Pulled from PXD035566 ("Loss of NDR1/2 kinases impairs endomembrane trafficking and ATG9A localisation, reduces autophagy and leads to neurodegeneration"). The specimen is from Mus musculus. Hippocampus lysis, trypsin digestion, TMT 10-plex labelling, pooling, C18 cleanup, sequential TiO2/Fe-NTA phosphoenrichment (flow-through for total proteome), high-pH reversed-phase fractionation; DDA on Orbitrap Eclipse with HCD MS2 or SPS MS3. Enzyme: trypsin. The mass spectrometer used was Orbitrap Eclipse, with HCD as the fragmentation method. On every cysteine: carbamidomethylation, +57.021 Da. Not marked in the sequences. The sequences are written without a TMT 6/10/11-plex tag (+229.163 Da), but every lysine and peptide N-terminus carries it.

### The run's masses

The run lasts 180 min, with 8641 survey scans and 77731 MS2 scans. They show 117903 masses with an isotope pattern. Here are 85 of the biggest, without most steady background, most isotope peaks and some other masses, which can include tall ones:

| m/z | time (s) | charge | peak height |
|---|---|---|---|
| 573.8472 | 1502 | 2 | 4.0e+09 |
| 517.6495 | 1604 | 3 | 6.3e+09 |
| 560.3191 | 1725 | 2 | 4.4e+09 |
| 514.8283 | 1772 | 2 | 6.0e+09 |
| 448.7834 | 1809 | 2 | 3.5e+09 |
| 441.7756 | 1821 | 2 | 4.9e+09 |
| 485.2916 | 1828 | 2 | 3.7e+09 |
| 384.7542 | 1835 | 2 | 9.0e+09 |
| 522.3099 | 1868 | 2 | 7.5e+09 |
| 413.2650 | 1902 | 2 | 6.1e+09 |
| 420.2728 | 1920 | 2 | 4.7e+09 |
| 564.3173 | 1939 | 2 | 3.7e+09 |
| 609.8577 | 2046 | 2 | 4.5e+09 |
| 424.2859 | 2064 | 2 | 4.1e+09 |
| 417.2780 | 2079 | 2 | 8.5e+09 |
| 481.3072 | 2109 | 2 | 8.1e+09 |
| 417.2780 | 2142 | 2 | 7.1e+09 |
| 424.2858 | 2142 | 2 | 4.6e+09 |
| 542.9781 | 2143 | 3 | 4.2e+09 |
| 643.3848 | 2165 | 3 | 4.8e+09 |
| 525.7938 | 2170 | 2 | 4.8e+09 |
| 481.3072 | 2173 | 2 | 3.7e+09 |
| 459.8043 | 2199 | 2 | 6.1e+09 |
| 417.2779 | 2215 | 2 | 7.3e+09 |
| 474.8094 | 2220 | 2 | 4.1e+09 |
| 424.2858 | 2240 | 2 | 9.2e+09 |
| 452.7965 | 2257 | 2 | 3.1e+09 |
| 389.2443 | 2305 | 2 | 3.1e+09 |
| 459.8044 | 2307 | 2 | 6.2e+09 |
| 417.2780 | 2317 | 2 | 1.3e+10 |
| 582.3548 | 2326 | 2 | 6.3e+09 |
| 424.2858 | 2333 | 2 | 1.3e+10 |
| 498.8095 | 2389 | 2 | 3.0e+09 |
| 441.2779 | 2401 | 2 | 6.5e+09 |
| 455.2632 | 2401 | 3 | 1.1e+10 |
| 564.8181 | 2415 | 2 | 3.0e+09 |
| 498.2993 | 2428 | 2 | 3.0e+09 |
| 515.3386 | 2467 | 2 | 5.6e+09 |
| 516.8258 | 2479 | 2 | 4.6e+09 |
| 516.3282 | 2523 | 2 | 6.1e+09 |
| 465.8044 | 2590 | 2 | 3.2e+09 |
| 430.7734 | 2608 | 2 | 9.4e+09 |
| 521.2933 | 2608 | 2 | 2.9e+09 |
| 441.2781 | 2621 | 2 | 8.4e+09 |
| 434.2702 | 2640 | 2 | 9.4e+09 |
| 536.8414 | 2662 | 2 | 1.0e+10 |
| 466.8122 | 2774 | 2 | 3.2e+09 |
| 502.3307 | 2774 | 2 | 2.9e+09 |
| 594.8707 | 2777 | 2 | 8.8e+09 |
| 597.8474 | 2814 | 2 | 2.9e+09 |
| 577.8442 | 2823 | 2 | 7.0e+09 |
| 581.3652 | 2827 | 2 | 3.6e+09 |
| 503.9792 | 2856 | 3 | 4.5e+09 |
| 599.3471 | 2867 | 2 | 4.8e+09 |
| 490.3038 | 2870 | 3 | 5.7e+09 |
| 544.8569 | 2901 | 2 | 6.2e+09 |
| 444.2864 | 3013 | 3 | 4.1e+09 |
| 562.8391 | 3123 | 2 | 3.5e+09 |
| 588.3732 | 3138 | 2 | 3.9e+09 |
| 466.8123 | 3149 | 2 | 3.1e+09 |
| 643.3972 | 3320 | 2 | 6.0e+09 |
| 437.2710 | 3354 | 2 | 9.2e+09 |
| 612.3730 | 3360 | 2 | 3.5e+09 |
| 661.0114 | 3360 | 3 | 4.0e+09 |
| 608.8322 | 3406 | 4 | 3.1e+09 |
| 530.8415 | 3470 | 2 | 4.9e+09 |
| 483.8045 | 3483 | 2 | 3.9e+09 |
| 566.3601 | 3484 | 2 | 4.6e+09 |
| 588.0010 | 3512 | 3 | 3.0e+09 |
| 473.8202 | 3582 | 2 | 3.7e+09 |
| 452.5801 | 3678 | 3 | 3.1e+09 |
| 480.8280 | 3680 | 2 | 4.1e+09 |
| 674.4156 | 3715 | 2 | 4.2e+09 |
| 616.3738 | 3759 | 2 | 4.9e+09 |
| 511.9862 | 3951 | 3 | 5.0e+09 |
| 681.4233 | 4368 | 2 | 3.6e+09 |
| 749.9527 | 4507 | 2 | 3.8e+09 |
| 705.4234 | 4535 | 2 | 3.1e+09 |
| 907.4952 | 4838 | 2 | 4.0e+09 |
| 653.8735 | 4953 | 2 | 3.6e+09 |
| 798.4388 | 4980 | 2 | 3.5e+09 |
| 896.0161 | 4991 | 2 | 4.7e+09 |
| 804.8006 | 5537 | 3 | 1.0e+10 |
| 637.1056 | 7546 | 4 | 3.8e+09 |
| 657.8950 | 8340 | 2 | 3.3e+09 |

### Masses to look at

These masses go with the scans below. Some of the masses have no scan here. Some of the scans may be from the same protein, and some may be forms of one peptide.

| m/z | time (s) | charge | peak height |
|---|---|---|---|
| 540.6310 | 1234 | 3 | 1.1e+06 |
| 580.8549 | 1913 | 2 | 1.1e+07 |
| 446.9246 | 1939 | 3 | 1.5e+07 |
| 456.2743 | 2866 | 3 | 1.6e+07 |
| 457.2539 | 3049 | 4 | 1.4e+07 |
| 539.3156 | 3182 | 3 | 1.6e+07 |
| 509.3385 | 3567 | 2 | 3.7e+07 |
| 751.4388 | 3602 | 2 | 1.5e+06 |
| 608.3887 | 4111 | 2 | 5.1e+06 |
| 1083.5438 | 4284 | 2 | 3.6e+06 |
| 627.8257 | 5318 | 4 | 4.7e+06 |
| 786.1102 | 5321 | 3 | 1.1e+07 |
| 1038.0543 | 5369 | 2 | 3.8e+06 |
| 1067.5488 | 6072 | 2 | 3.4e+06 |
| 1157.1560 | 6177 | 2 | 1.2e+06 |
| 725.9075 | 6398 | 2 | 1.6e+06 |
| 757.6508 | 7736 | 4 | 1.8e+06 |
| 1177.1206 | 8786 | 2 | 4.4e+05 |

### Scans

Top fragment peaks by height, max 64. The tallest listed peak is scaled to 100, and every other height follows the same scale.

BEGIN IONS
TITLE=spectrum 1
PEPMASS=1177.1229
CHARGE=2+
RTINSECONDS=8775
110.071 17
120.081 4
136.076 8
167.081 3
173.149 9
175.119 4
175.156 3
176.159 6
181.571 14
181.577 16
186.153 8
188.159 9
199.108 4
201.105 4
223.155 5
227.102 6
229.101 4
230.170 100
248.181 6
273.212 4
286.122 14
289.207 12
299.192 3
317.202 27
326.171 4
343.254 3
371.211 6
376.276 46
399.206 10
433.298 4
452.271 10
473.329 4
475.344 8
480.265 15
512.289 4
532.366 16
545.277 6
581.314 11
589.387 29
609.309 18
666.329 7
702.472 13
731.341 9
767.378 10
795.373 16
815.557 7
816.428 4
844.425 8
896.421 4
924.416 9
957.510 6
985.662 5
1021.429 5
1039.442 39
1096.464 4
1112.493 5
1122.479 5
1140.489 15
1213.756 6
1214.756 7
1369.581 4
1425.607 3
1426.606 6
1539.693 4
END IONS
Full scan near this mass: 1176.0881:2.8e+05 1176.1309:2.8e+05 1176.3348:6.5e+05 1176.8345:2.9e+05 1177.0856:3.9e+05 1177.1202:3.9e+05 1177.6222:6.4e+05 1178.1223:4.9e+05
Identified fragments: 136.076 = imm Y; 199.108 = int(TP); 201.105 = int(PM-CO); 229.101 = int(PM); 230.170 = intact tag; 286.122 = int(PMG); 289.207 = a1; 317.202 = b1; 376.276 = y1; 399.206 = int(PMGL); 452.271 = a2; 475.344 = y2; 480.265 = b2; 512.289 = int(PMGLL); 532.366 = y3; 581.314 = a3; 589.387 = y4; 609.309 = b3; 666.329 = b4; 702.472 = y5; 767.378 = a5; 795.373 = b5; 815.557 = y6; 896.421 = a6; 924.416 = b6; 985.662 = y8; 1021.429 = b7-H2O; 1039.442 = b7; 1112.493 = a8; 1122.479 = b8-H2O; 1140.489 = b8; 1213.756 = y10; 1214.756 = y10 iso1; 1425.607 = b11
Leading candidate: SYEGEEDTPMGLLLGGVK (confidence 99%)
Protein: Ubiquitin carboxyl-terminal hydrolase 47 (Usp47, Q8BY87)

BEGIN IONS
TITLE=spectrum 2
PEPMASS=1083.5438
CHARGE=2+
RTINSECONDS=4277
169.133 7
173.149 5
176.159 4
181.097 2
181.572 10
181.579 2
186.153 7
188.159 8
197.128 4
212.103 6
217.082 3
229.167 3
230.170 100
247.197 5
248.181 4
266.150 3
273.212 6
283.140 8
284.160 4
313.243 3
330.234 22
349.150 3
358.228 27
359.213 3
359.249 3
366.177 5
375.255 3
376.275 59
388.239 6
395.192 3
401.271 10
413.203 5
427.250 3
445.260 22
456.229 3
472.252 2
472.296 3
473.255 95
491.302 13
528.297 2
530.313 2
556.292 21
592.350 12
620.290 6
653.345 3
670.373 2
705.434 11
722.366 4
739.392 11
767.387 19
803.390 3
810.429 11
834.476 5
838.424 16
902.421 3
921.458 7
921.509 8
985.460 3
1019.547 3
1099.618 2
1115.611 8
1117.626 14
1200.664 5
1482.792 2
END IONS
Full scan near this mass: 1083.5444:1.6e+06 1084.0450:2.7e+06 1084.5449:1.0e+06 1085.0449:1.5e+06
Identified fragments: 169.133 = int(PV-CO); 197.128 = int(PV); 212.103 = int(PN); 217.082 = int(SE); 230.170 = intact tag; 266.150 = int(PVS-H2O); 283.140 = int(PNA); 284.160 = int(PVS); 330.234 = a1; 358.228 = b1; 359.249 = y1-NH3; 376.275 = y1; 413.203 = int(PVSE); 445.260 = a2; 456.229 = b2-NH3; 473.255 = b2; 491.302 = y2; 556.292 = b3-CH4SO; 592.350 = y3; 620.290 = b3; 653.345 = b4-CH4SO; 705.434 = y4; 767.387 = b5-CH4SO; 834.476 = y5; 838.424 = b6-CH4SO; 902.421 = b6; 921.509 = y6; 985.460 = b7-CH4SO; 1099.618 = y8-H2O; 1117.626 = y8; 1200.664 = y9-CH4SO; 1482.792 = y12-CH4SO
Leading candidate: QDM(ox)PNAM(ox)PVSELTDK (confidence 99%)
Protein: ADP-ribosylation factor 5 (Arf5, P84084)

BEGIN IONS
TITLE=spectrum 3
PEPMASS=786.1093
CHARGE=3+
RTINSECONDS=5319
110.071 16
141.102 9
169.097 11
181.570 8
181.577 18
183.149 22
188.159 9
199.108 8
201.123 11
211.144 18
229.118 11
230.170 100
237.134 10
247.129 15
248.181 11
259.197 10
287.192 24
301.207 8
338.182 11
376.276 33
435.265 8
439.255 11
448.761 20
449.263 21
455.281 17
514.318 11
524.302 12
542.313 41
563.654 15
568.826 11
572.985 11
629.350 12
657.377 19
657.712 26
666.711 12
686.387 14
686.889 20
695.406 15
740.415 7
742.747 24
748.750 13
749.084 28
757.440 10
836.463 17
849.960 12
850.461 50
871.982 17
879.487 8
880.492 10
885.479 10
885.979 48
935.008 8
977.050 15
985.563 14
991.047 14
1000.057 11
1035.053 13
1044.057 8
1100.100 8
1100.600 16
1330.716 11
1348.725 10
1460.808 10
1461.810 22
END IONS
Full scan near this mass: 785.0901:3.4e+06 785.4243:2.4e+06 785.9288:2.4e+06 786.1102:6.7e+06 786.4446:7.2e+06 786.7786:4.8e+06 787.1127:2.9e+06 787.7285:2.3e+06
Identified fragments: 229.118 = y2-H2O; 230.170 = intact tag; 247.129 = y2; 259.197 = a1; 287.192 = b1; 448.761 = b7 2+; 449.263 = b7 2+ iso1; 455.281 = b3; 514.318 = a4; 524.302 = b4-H2O; 542.313 = b4; 686.387 = b12-NH3 2+; 686.889 = b12-NH3 2+ iso1; 740.415 = b6; 849.960 = b15-NH3 2+; 879.487 = b7-NH3; 885.479 = b16-NH3 2+; 1460.808 = y14
Leading candidate: GPASPTRPAAPRPTEAPLLDL (confidence 90%)
Protein: Isoform 6 of Dynamin-1 (Dnm1, P39053-6)

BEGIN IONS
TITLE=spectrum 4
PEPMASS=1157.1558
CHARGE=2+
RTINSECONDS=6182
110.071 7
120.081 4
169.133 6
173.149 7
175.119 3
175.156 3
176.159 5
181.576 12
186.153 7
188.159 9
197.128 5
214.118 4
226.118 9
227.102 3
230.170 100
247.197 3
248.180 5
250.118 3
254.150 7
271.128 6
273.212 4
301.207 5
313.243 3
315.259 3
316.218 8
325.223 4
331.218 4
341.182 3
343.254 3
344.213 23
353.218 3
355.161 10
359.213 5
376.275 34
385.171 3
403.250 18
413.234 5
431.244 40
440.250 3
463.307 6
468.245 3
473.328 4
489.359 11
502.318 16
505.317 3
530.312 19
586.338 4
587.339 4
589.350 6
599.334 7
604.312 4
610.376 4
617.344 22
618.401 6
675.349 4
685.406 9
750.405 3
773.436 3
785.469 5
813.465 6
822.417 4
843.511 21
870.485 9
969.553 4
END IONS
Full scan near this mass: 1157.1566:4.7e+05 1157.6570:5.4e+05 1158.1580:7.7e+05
Identified fragments: 169.133 = int(PV-CO); 197.128 = int(PV); 226.118 = int(PQ); 230.170 = intact tag; 254.150 = int(PVG); 316.218 = a1; 341.182 = int(SPVG); 344.213 = b1; 353.218 = int(PVGV); 355.161 = int(PQE); 376.275 = y1; 403.250 = a2; 413.234 = b2-H2O; 431.244 = b2; 468.245 = int(LPQE); 489.359 = y2; 502.318 = a3; 530.312 = b3; 589.350 = a4; 599.334 = b4-H2O; 617.344 = b4; 618.401 = y3; 785.469 = a6; 813.465 = b6; 843.511 = y5; 870.485 = b7; 969.553 = b8
Leading candidate: NSVSPVGVTSEALPQELK (confidence 99%)
Protein: MKIAA0858 protein (Lmo7, Q6ZQ32)

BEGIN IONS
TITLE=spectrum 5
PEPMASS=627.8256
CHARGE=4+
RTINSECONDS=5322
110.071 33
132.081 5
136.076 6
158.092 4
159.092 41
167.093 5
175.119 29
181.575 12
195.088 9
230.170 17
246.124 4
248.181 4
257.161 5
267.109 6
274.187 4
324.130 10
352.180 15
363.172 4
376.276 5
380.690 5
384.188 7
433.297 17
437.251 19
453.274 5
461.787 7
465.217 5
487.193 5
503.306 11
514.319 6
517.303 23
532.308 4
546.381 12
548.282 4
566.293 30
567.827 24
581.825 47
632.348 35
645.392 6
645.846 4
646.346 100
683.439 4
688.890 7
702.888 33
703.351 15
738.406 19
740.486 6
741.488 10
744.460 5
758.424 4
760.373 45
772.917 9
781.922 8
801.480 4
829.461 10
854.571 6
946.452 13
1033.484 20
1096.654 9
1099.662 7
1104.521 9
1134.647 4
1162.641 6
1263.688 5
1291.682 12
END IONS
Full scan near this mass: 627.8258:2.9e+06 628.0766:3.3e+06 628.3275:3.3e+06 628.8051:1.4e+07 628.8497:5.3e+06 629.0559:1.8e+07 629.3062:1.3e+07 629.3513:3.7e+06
Identified fragments: 110.071 = imm H; 136.076 = imm Y; 158.092 = y1-NH3; 159.092 = imm W; 167.093 = int(GH-CO); 175.119 = y1; 195.088 = int(GH); 230.170 = intact tag; 257.161 = y2-NH3; 267.109 = int(HE); 274.187 = y2; 324.130 = int(GHE); 352.180 = y5 2+; 380.690 = y6 2+; 437.251 = y3; 453.274 = b6 2+; 465.217 = y7-NH3 2+; 487.193 = int(GHEY); 517.303 = b7 2+; 532.308 = b2-NH3; 548.282 = y4-H2O; 566.293 = y4; 581.825 = b8 2+; 645.392 = b3-NH3; 646.346 = b9 2+; 702.888 = b10 2+; 703.351 = y5; 738.406 = b11 2+; 744.460 = b4-NH3; 760.373 = y6; 772.917 = b12-H2O 2+; 781.922 = b12 2+; 801.480 = b5-NH3; 946.452 = y7; 1033.484 = y8; 1104.521 = y9; 1134.647 = a8; 1162.641 = b8; 1263.688 = a9; 1291.682 = b9
Leading candidate: YRLVGSQEELASWGHEYVR (confidence 99%)
Protein: 26S proteasome non-ATPase regulatory subunit 2 (Psmd2, Q8VDM4)

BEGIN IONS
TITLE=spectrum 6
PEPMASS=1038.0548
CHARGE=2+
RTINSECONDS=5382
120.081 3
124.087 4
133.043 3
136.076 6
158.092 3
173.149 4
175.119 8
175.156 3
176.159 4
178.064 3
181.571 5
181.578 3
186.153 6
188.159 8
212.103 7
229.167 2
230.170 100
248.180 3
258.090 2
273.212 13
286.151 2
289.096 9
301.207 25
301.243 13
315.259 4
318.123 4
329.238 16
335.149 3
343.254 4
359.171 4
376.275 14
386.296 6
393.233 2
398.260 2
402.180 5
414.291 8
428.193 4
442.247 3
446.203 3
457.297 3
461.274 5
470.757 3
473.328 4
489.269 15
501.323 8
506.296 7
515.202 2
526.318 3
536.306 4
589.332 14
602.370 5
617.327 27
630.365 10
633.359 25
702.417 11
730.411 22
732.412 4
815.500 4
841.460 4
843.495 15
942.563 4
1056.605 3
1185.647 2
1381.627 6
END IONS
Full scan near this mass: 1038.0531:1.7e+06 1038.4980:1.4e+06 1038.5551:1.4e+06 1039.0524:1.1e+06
Identified fragments: 133.043 = imm C(cam); 230.170 = intact tag; 301.243 = a1; 329.238 = b1; 376.275 = y1; 402.180 = int(CQL); 461.274 = a2; 489.269 = b2; 536.306 = y2; 589.332 = a3; 617.327 = b3; 633.359 = y3; 702.417 = a4; 730.411 = b4; 815.500 = a5; 843.495 = b5; 942.563 = b6; 1056.605 = b7; 1185.647 = b8
Leading candidate: VCQLLVNEQEPCK (confidence 99%)
Protein: Ubiquitin carboxyl-terminal hydrolase 47 (Usp47, Q8BY87)

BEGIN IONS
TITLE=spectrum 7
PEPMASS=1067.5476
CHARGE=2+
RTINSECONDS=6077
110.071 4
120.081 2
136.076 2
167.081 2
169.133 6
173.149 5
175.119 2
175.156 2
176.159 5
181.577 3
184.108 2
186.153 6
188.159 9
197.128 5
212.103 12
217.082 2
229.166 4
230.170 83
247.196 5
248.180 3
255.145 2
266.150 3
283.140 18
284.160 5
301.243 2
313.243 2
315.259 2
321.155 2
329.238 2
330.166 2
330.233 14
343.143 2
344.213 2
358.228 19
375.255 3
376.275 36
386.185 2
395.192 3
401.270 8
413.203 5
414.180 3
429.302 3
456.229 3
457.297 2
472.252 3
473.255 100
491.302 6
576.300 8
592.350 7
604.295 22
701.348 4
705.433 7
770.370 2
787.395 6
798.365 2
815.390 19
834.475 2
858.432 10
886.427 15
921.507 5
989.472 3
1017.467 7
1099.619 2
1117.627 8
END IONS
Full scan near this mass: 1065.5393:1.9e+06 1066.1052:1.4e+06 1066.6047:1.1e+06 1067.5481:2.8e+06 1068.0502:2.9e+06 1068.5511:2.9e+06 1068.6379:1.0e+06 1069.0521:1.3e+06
Against scan 2, the neutral mass is about 31.99 Da lighter. Shared peaks include that scan's b2, y1, y2, y3, y4, y5, y6 and y8.
Identified fragments: 169.133 = int(PV-CO); 184.108 = int(PN-CO); 197.128 = int(PV); 212.103 = int(PN); 217.082 = int(SE); 230.170 = intact tag; 266.150 = int(PVS-H2O); 283.140 = int(PNA); 284.160 = int(PVS); 330.166 = int(SEL); 330.233 = a1; 343.143 = int(MPN); 358.228 = b1; 376.275 = y1; 413.203 = int(PVSE); 414.180 = int(MPNA); 456.229 = b2-NH3; 473.255 = b2; 491.302 = y2; 576.300 = a3; 592.350 = y3; 604.295 = b3; 701.348 = b4; 705.433 = y4; 787.395 = a5; 798.365 = b5-NH3; 815.390 = b5; 834.475 = y5; 858.432 = a6; 886.427 = b6; 921.507 = y6; 989.472 = a7; 1017.467 = b7; 1099.619 = y8-H2O; 1117.627 = y8
Leading candidate: QDMPNAMPVSELTDK (confidence 99%)
Protein: ADP-ribosylation factor 5 (Arf5, P84084)

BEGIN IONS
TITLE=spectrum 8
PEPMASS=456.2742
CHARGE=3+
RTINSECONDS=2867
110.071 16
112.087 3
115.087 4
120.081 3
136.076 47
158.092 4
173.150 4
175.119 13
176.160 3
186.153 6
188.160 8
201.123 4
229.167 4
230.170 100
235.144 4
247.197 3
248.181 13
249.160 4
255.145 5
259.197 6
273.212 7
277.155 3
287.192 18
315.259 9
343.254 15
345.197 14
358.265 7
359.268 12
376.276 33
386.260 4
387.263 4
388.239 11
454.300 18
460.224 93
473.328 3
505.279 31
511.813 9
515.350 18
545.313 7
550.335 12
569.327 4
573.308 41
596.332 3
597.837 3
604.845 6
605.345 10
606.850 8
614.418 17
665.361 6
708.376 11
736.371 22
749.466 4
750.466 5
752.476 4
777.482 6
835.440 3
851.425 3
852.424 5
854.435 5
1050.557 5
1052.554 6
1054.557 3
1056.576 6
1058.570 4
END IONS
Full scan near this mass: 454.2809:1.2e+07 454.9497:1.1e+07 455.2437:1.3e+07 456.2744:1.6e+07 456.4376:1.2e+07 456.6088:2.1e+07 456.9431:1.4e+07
Identified fragments: 112.087 = imm R-NH3; 136.076 = imm Y; 230.170 = intact tag; 249.160 = int(LY-CO); 277.155 = int(LY); 345.197 = b1; 358.265 = y1-H2O; 376.276 = y1; 454.300 = y5 2+; 460.224 = b2; 511.813 = y6 2+; 515.350 = y2-NH3; 545.313 = a3; 573.308 = b3; 614.418 = y3-NH3; 708.376 = a4; 736.371 = b4; 777.482 = y4-NH3; 835.440 = b5
Leading candidate: DDLYVRK (confidence 99%)
Protein: MKIAA0858 protein (Lmo7, Q6ZQ32)

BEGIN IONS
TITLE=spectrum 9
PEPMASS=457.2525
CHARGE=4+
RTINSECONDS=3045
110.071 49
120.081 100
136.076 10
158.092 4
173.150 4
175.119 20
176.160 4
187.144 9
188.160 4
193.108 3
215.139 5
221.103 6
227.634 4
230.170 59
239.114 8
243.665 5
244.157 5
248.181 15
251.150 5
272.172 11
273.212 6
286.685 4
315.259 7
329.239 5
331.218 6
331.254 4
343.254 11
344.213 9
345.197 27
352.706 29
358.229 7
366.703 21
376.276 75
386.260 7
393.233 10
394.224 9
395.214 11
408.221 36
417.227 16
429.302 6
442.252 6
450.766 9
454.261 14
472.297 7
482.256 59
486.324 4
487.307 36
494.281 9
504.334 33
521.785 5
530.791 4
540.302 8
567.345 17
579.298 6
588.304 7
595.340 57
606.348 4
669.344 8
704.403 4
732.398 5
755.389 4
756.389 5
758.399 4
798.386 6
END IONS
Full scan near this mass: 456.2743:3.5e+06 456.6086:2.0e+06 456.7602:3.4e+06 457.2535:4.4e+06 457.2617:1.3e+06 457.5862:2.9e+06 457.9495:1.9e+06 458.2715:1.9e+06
Identified fragments: 110.071 = imm H; 120.081 = imm F; 187.144 = int(TL-CO); 215.139 = int(TL); 221.103 = int(HT-H2O); 230.170 = intact tag; 239.114 = int(HT); 244.157 = y2-NH3 2+; 251.150 = int(HL); 345.197 = b1; 366.703 = b4 2+; 376.276 = y1; 408.221 = b5-H2O 2+; 417.227 = b5 2+; 454.261 = a2; 482.256 = b2; 486.324 = y2-H2O; 487.307 = y2-NH3; 504.334 = y2; 521.785 = b7-H2O 2+; 530.791 = b7 2+; 567.345 = a3; 579.298 = b8-H2O 2+; 588.304 = b8 2+; 595.340 = b3; 704.403 = a4; 732.398 = b4
Leading candidate: DHLHTLNDFQK (confidence 99%)
Protein: Putative gag-pol protein (gag-pol, A0A346I7J8)

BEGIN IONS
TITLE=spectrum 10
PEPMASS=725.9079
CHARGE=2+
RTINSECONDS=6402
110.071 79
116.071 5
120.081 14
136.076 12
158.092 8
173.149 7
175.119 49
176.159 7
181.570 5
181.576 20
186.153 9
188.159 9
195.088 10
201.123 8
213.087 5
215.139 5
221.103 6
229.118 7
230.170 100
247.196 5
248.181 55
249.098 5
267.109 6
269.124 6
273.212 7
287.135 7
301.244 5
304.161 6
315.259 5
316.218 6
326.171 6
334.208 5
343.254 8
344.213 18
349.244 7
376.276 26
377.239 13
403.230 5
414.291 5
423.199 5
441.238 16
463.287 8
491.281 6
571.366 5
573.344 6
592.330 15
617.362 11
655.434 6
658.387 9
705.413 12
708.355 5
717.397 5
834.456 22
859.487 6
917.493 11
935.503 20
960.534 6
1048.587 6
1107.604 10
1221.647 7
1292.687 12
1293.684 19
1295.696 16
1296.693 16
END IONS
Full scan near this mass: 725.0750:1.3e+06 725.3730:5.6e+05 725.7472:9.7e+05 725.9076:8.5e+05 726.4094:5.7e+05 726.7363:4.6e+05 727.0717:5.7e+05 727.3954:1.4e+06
Identified fragments: 120.081 = imm F; 158.092 = y1-NH3; 175.119 = y1; 230.170 = intact tag; 287.135 = y2-NH3; 304.161 = y2; 316.218 = a1; 344.213 = b1; 403.230 = y3; 463.287 = a2; 491.281 = b2; 592.330 = b3; 617.362 = y5; 705.413 = b4; 717.397 = prec-NH3 2+; 834.456 = b5; 859.487 = y7; 917.493 = b6-H2O; 935.503 = b6; 960.534 = y8; 1048.587 = b7; 1107.604 = y9
Leading candidate: NFTLETIVER (confidence 99%)
Protein: E3 ubiquitin-protein ligase Trim36 (Trim36, Q80WG7)

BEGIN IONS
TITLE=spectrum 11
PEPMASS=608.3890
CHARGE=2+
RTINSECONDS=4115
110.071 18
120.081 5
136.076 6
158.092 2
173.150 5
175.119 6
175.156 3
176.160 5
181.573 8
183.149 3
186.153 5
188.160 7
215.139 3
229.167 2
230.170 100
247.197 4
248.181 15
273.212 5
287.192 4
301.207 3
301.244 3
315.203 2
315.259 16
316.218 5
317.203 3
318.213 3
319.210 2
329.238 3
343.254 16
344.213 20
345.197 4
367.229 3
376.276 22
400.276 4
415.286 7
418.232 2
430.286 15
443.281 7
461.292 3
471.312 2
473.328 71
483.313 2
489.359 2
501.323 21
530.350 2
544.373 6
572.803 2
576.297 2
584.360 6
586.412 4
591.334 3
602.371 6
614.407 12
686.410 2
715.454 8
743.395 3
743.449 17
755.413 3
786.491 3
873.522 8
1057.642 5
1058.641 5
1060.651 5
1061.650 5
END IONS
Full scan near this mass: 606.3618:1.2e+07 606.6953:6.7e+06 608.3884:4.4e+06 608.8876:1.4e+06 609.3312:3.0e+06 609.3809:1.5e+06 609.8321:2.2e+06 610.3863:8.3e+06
Identified fragments: 230.170 = intact tag; 315.259 = a1; 343.254 = b1; 376.276 = y1; 430.286 = b2; 473.328 = y2; 483.313 = b3-H2O; 501.323 = b3; 584.360 = y3-H2O; 586.412 = a4; 602.371 = y3; 614.407 = b4; 715.454 = y4; 743.449 = b5; 786.491 = y5; 873.522 = y6
Leading candidate: ISAIEPK (confidence 99%)
Protein: MKIAA0858 protein (Lmo7, Q6ZQ32)

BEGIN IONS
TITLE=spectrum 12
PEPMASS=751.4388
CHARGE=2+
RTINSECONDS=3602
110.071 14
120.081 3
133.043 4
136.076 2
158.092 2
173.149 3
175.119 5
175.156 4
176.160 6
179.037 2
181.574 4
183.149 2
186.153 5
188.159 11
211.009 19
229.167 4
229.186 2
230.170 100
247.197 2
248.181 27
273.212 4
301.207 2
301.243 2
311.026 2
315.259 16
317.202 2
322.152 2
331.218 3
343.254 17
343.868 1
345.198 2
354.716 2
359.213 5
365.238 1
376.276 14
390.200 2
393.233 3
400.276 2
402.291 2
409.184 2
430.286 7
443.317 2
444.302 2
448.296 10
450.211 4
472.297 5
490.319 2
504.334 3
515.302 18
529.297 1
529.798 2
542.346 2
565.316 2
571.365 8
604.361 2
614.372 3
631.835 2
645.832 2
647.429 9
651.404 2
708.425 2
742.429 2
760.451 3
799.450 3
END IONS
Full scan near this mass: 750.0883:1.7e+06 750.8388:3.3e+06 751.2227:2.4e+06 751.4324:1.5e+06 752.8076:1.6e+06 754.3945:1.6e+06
Identified fragments: 230.170 = intact tag; 315.259 = a1; 343.254 = b1; 376.276 = y1; 400.276 = b2; 490.319 = y2; 515.302 = b3; 604.361 = y3; 614.372 = b4; 742.429 = b5; 760.451 = y5; 799.450 = b6
Leading candidate: LGDVQGVNNK (confidence 99%)
Protein: Putative gag-pol protein (gag-pol, A0A346I7J8)

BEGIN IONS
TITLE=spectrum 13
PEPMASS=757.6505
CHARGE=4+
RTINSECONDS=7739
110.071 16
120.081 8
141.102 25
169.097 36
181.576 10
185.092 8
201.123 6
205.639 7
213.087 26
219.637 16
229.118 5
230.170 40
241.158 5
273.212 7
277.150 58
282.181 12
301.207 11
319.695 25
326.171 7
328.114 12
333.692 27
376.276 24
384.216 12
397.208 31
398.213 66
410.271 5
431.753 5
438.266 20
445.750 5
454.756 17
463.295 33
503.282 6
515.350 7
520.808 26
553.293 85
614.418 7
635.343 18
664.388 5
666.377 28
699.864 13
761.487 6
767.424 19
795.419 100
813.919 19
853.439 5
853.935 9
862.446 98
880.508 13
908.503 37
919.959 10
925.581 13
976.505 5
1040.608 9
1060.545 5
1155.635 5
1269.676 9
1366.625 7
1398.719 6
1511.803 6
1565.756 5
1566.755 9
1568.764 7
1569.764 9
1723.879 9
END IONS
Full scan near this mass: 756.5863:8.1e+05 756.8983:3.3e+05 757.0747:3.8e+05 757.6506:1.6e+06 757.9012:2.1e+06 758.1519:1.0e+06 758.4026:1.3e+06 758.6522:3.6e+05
Identified fragments: 110.071 = imm H; 120.081 = imm F; 141.102 = int(PA-CO); 169.097 = int(PA); 185.092 = int(DP-CO); 201.123 = int(DL-CO); 213.087 = int(DP); 219.637 = b2 2+; 229.118 = int(DL); 230.170 = intact tag; 273.212 = a1; 277.150 = b3 2+; 282.181 = int(LPA); 301.207 = b1; 326.171 = int(LDP); 328.114 = int(DPD); 333.692 = b4 2+; 376.276 = y1; 397.208 = int(PALD); 398.213 = b5 2+; 410.271 = a2; 438.266 = b2; 445.750 = b6-H2O 2+; 454.756 = b6 2+; 463.295 = y5 2+; 503.282 = b7 2+; 515.350 = y2-NH3; 520.808 = y6 2+; 553.293 = b3; 614.418 = y3-NH3; 635.343 = y8 2+; 666.377 = b4; 699.864 = y9 2+; 761.487 = y4-NH3; 767.424 = a5; 795.419 = b5; 813.919 = y11 2+; 853.439 = y12-H2O 2+; 853.935 = y12-NH3 2+; 862.446 = y12 2+; 880.508 = a6; 908.503 = b6; 919.959 = y13 2+; 925.581 = y5; 976.505 = y14 2+; 1040.608 = y6; 1060.545 = y16 2+; 1155.635 = y7; 1269.676 = y8; 1398.719 = y9; 1511.803 = y10; 1723.879 = y12
Leading candidate: AHDLELPALDPDLENDDFFVRK (confidence 99%)
Protein: MKIAA0858 protein (Lmo7, Q6ZQ32)

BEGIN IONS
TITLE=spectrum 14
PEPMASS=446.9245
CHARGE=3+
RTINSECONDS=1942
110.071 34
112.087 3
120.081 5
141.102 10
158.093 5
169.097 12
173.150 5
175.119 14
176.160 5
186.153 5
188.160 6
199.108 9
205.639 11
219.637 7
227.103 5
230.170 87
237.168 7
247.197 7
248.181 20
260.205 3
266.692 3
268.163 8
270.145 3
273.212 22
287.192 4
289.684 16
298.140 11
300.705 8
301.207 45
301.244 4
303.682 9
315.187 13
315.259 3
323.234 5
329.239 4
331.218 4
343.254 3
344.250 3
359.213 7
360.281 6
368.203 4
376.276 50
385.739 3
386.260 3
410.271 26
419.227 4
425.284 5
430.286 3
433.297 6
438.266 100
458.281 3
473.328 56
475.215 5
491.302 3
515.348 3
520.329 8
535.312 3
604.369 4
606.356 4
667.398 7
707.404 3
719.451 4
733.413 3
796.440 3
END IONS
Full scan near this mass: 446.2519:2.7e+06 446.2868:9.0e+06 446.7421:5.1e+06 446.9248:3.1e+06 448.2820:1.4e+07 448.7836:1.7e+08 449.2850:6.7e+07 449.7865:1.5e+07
Identified fragments: 110.071 = imm H; 141.102 = int(PA-CO); 169.097 = int(PA); 219.637 = b2 2+; 230.170 = intact tag; 237.168 = y2 2+; 268.163 = b3 2+; 273.212 = a1; 298.140 = int(PAE); 301.207 = b1; 303.682 = b4 2+; 368.203 = b5 2+; 376.276 = y1; 410.271 = a2; 438.266 = b2; 473.328 = y2; 604.369 = y3; 606.356 = b4; 733.413 = y4
Leading candidate: AHPAEMPK (confidence 99%)
Protein: MKIAA0858 protein (Lmo7, Q6ZQ32)

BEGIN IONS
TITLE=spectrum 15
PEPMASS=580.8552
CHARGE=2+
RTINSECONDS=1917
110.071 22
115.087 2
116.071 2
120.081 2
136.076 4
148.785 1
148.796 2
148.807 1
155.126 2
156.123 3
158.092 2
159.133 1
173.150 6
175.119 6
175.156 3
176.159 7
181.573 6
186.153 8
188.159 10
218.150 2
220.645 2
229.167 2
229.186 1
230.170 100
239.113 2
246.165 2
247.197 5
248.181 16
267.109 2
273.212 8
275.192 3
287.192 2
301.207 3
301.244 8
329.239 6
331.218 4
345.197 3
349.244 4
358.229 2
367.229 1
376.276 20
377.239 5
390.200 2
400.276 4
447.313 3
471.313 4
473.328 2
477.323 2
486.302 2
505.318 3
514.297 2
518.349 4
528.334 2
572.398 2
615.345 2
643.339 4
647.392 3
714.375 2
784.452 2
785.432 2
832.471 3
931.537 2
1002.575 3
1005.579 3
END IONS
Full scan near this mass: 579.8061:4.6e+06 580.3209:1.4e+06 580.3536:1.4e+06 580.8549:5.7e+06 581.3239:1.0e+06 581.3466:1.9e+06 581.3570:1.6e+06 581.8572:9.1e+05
Identified fragments: 230.170 = intact tag; 301.244 = a1; 329.239 = b1; 376.276 = y1; 400.276 = b2; 471.313 = b3; 505.318 = y2; 528.334 = b4; 785.432 = b6; 832.471 = y6
Leading candidate: VAAGQEK (confidence 90%)
Protein: RING finger protein 141 (Rnf141, Q99MB7)

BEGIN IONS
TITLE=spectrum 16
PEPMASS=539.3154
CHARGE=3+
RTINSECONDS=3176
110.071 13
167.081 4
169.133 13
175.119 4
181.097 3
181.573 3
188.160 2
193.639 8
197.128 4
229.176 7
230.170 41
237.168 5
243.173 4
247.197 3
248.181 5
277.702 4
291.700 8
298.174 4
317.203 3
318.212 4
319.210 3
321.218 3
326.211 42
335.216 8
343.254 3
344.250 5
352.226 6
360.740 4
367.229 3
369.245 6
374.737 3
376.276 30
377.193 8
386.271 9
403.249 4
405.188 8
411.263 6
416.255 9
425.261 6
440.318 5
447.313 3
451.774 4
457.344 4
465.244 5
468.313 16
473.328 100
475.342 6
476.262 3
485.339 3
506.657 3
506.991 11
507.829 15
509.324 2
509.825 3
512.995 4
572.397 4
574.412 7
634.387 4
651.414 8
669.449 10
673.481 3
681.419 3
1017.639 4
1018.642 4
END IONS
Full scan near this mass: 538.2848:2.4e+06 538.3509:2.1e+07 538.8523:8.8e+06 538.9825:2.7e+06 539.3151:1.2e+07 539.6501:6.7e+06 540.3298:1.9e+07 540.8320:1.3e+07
Identified fragments: no ion series assigned
Leading candidate: unassigned

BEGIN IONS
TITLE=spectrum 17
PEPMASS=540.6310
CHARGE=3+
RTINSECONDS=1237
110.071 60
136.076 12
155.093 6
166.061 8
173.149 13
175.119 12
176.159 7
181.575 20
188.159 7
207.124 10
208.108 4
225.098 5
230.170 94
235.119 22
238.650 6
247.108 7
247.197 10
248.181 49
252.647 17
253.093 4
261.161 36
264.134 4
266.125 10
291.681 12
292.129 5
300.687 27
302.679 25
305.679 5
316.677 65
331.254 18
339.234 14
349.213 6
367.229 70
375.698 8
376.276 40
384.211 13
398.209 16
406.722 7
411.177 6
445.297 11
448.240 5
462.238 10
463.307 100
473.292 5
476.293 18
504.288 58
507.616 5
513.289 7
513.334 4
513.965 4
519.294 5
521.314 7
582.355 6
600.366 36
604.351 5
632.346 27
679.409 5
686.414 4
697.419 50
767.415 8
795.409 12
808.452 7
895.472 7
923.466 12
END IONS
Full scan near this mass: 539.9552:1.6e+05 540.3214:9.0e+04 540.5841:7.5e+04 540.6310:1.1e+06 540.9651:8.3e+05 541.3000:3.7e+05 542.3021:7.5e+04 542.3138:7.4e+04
Identified fragments: 110.071 = imm H; 136.076 = imm Y; 207.124 = int(PH-CO); 225.098 = int(HS); 230.170 = intact tag; 235.119 = int(PH); 252.647 = b2 2+; 264.134 = int(QY-CO); 266.125 = int(HQ); 291.681 = y3-H2O 2+; 292.129 = int(QY); 300.687 = y3 2+; 316.677 = b3 2+; 339.234 = a1; 349.213 = y4 2+; 367.229 = b1; 376.276 = y1; 398.209 = b4 2+; 445.297 = y2-H2O; 462.238 = b5 2+; 463.307 = y2; 476.293 = a2; 504.288 = b2; 582.355 = y3-H2O; 600.366 = y3; 604.351 = a3; 632.346 = b3; 679.409 = y4-H2O; 697.419 = y4; 767.415 = a4; 795.409 = b4; 808.452 = y5-NH3; 895.472 = a5; 923.466 = b5
Leading candidate: HHQYQPHSK (confidence 99%)
Protein: E3 SUMO-protein ligase CBX4 (Cbx4, O55187)

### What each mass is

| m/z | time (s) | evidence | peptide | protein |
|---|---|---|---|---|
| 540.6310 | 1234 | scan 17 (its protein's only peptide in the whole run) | HHQYQPHSK | Cbx4 (rests on one peptide) |
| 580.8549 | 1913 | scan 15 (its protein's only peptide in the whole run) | VAAGQEK | Rnf141 (rests on one peptide) |
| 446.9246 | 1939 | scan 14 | AHPAEMPK | Lmo7 |
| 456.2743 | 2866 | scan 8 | DDLYVRK | Lmo7 |
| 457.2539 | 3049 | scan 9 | DHLHTLNDFQK | gag-pol |
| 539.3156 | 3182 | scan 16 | unknown | - |
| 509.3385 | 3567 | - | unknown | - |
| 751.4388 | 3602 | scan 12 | LGDVQGVNNK | gag-pol |
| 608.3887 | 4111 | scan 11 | ISAIEPK | Lmo7 |
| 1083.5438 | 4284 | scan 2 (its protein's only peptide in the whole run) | QDM(ox)PNAM(ox)PVSELTDK | Arf5 (rests on one peptide) |
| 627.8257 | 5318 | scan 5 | YRLVGSQEELASWGHEYVR | Psmd2 |
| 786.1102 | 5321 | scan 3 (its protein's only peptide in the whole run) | GPASPTRPAAPRPTEAPLLDL | Dnm1 (rests on one peptide) |
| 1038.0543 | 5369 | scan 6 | VCQLLVNEQEPCK | Usp47 |
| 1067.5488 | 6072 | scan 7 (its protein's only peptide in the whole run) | QDMPNAMPVSELTDK | Arf5 (rests on one peptide) |
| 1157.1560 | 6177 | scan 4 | NSVSPVGVTSEALPQELK | Lmo7 |
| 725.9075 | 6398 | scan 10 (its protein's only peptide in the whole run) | NFTLETIVER | Trim36 (rests on one peptide) |
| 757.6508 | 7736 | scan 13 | AHDLELPALDPDLENDDFFVRK | Lmo7 |
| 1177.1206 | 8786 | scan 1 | SYEGEEDTPMGLLLGGVK | Usp47 |

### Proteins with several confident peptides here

- Scans 1 and 6: 2 peptides of Ubiquitin carboxyl-terminal hydrolase 47 (Usp47, Q8BY87). These scans cover residues 671-688 and 1128-1140 of its 1376 residues.
- Scans 4, 8, 11, 13 and 14: 5 peptides of MKIAA0858 protein (Lmo7, Q6ZQ32). These scans cover residues 186-192, 286-292, 385-406, 722-729 and 1560-1577 of its 1625 residues.
- Scans 9 and 12: 2 peptides of Putative gag-pol protein (gag-pol, A0A346I7J8). These scans cover residues 427-437 and 1039-1048 of its 1067 residues.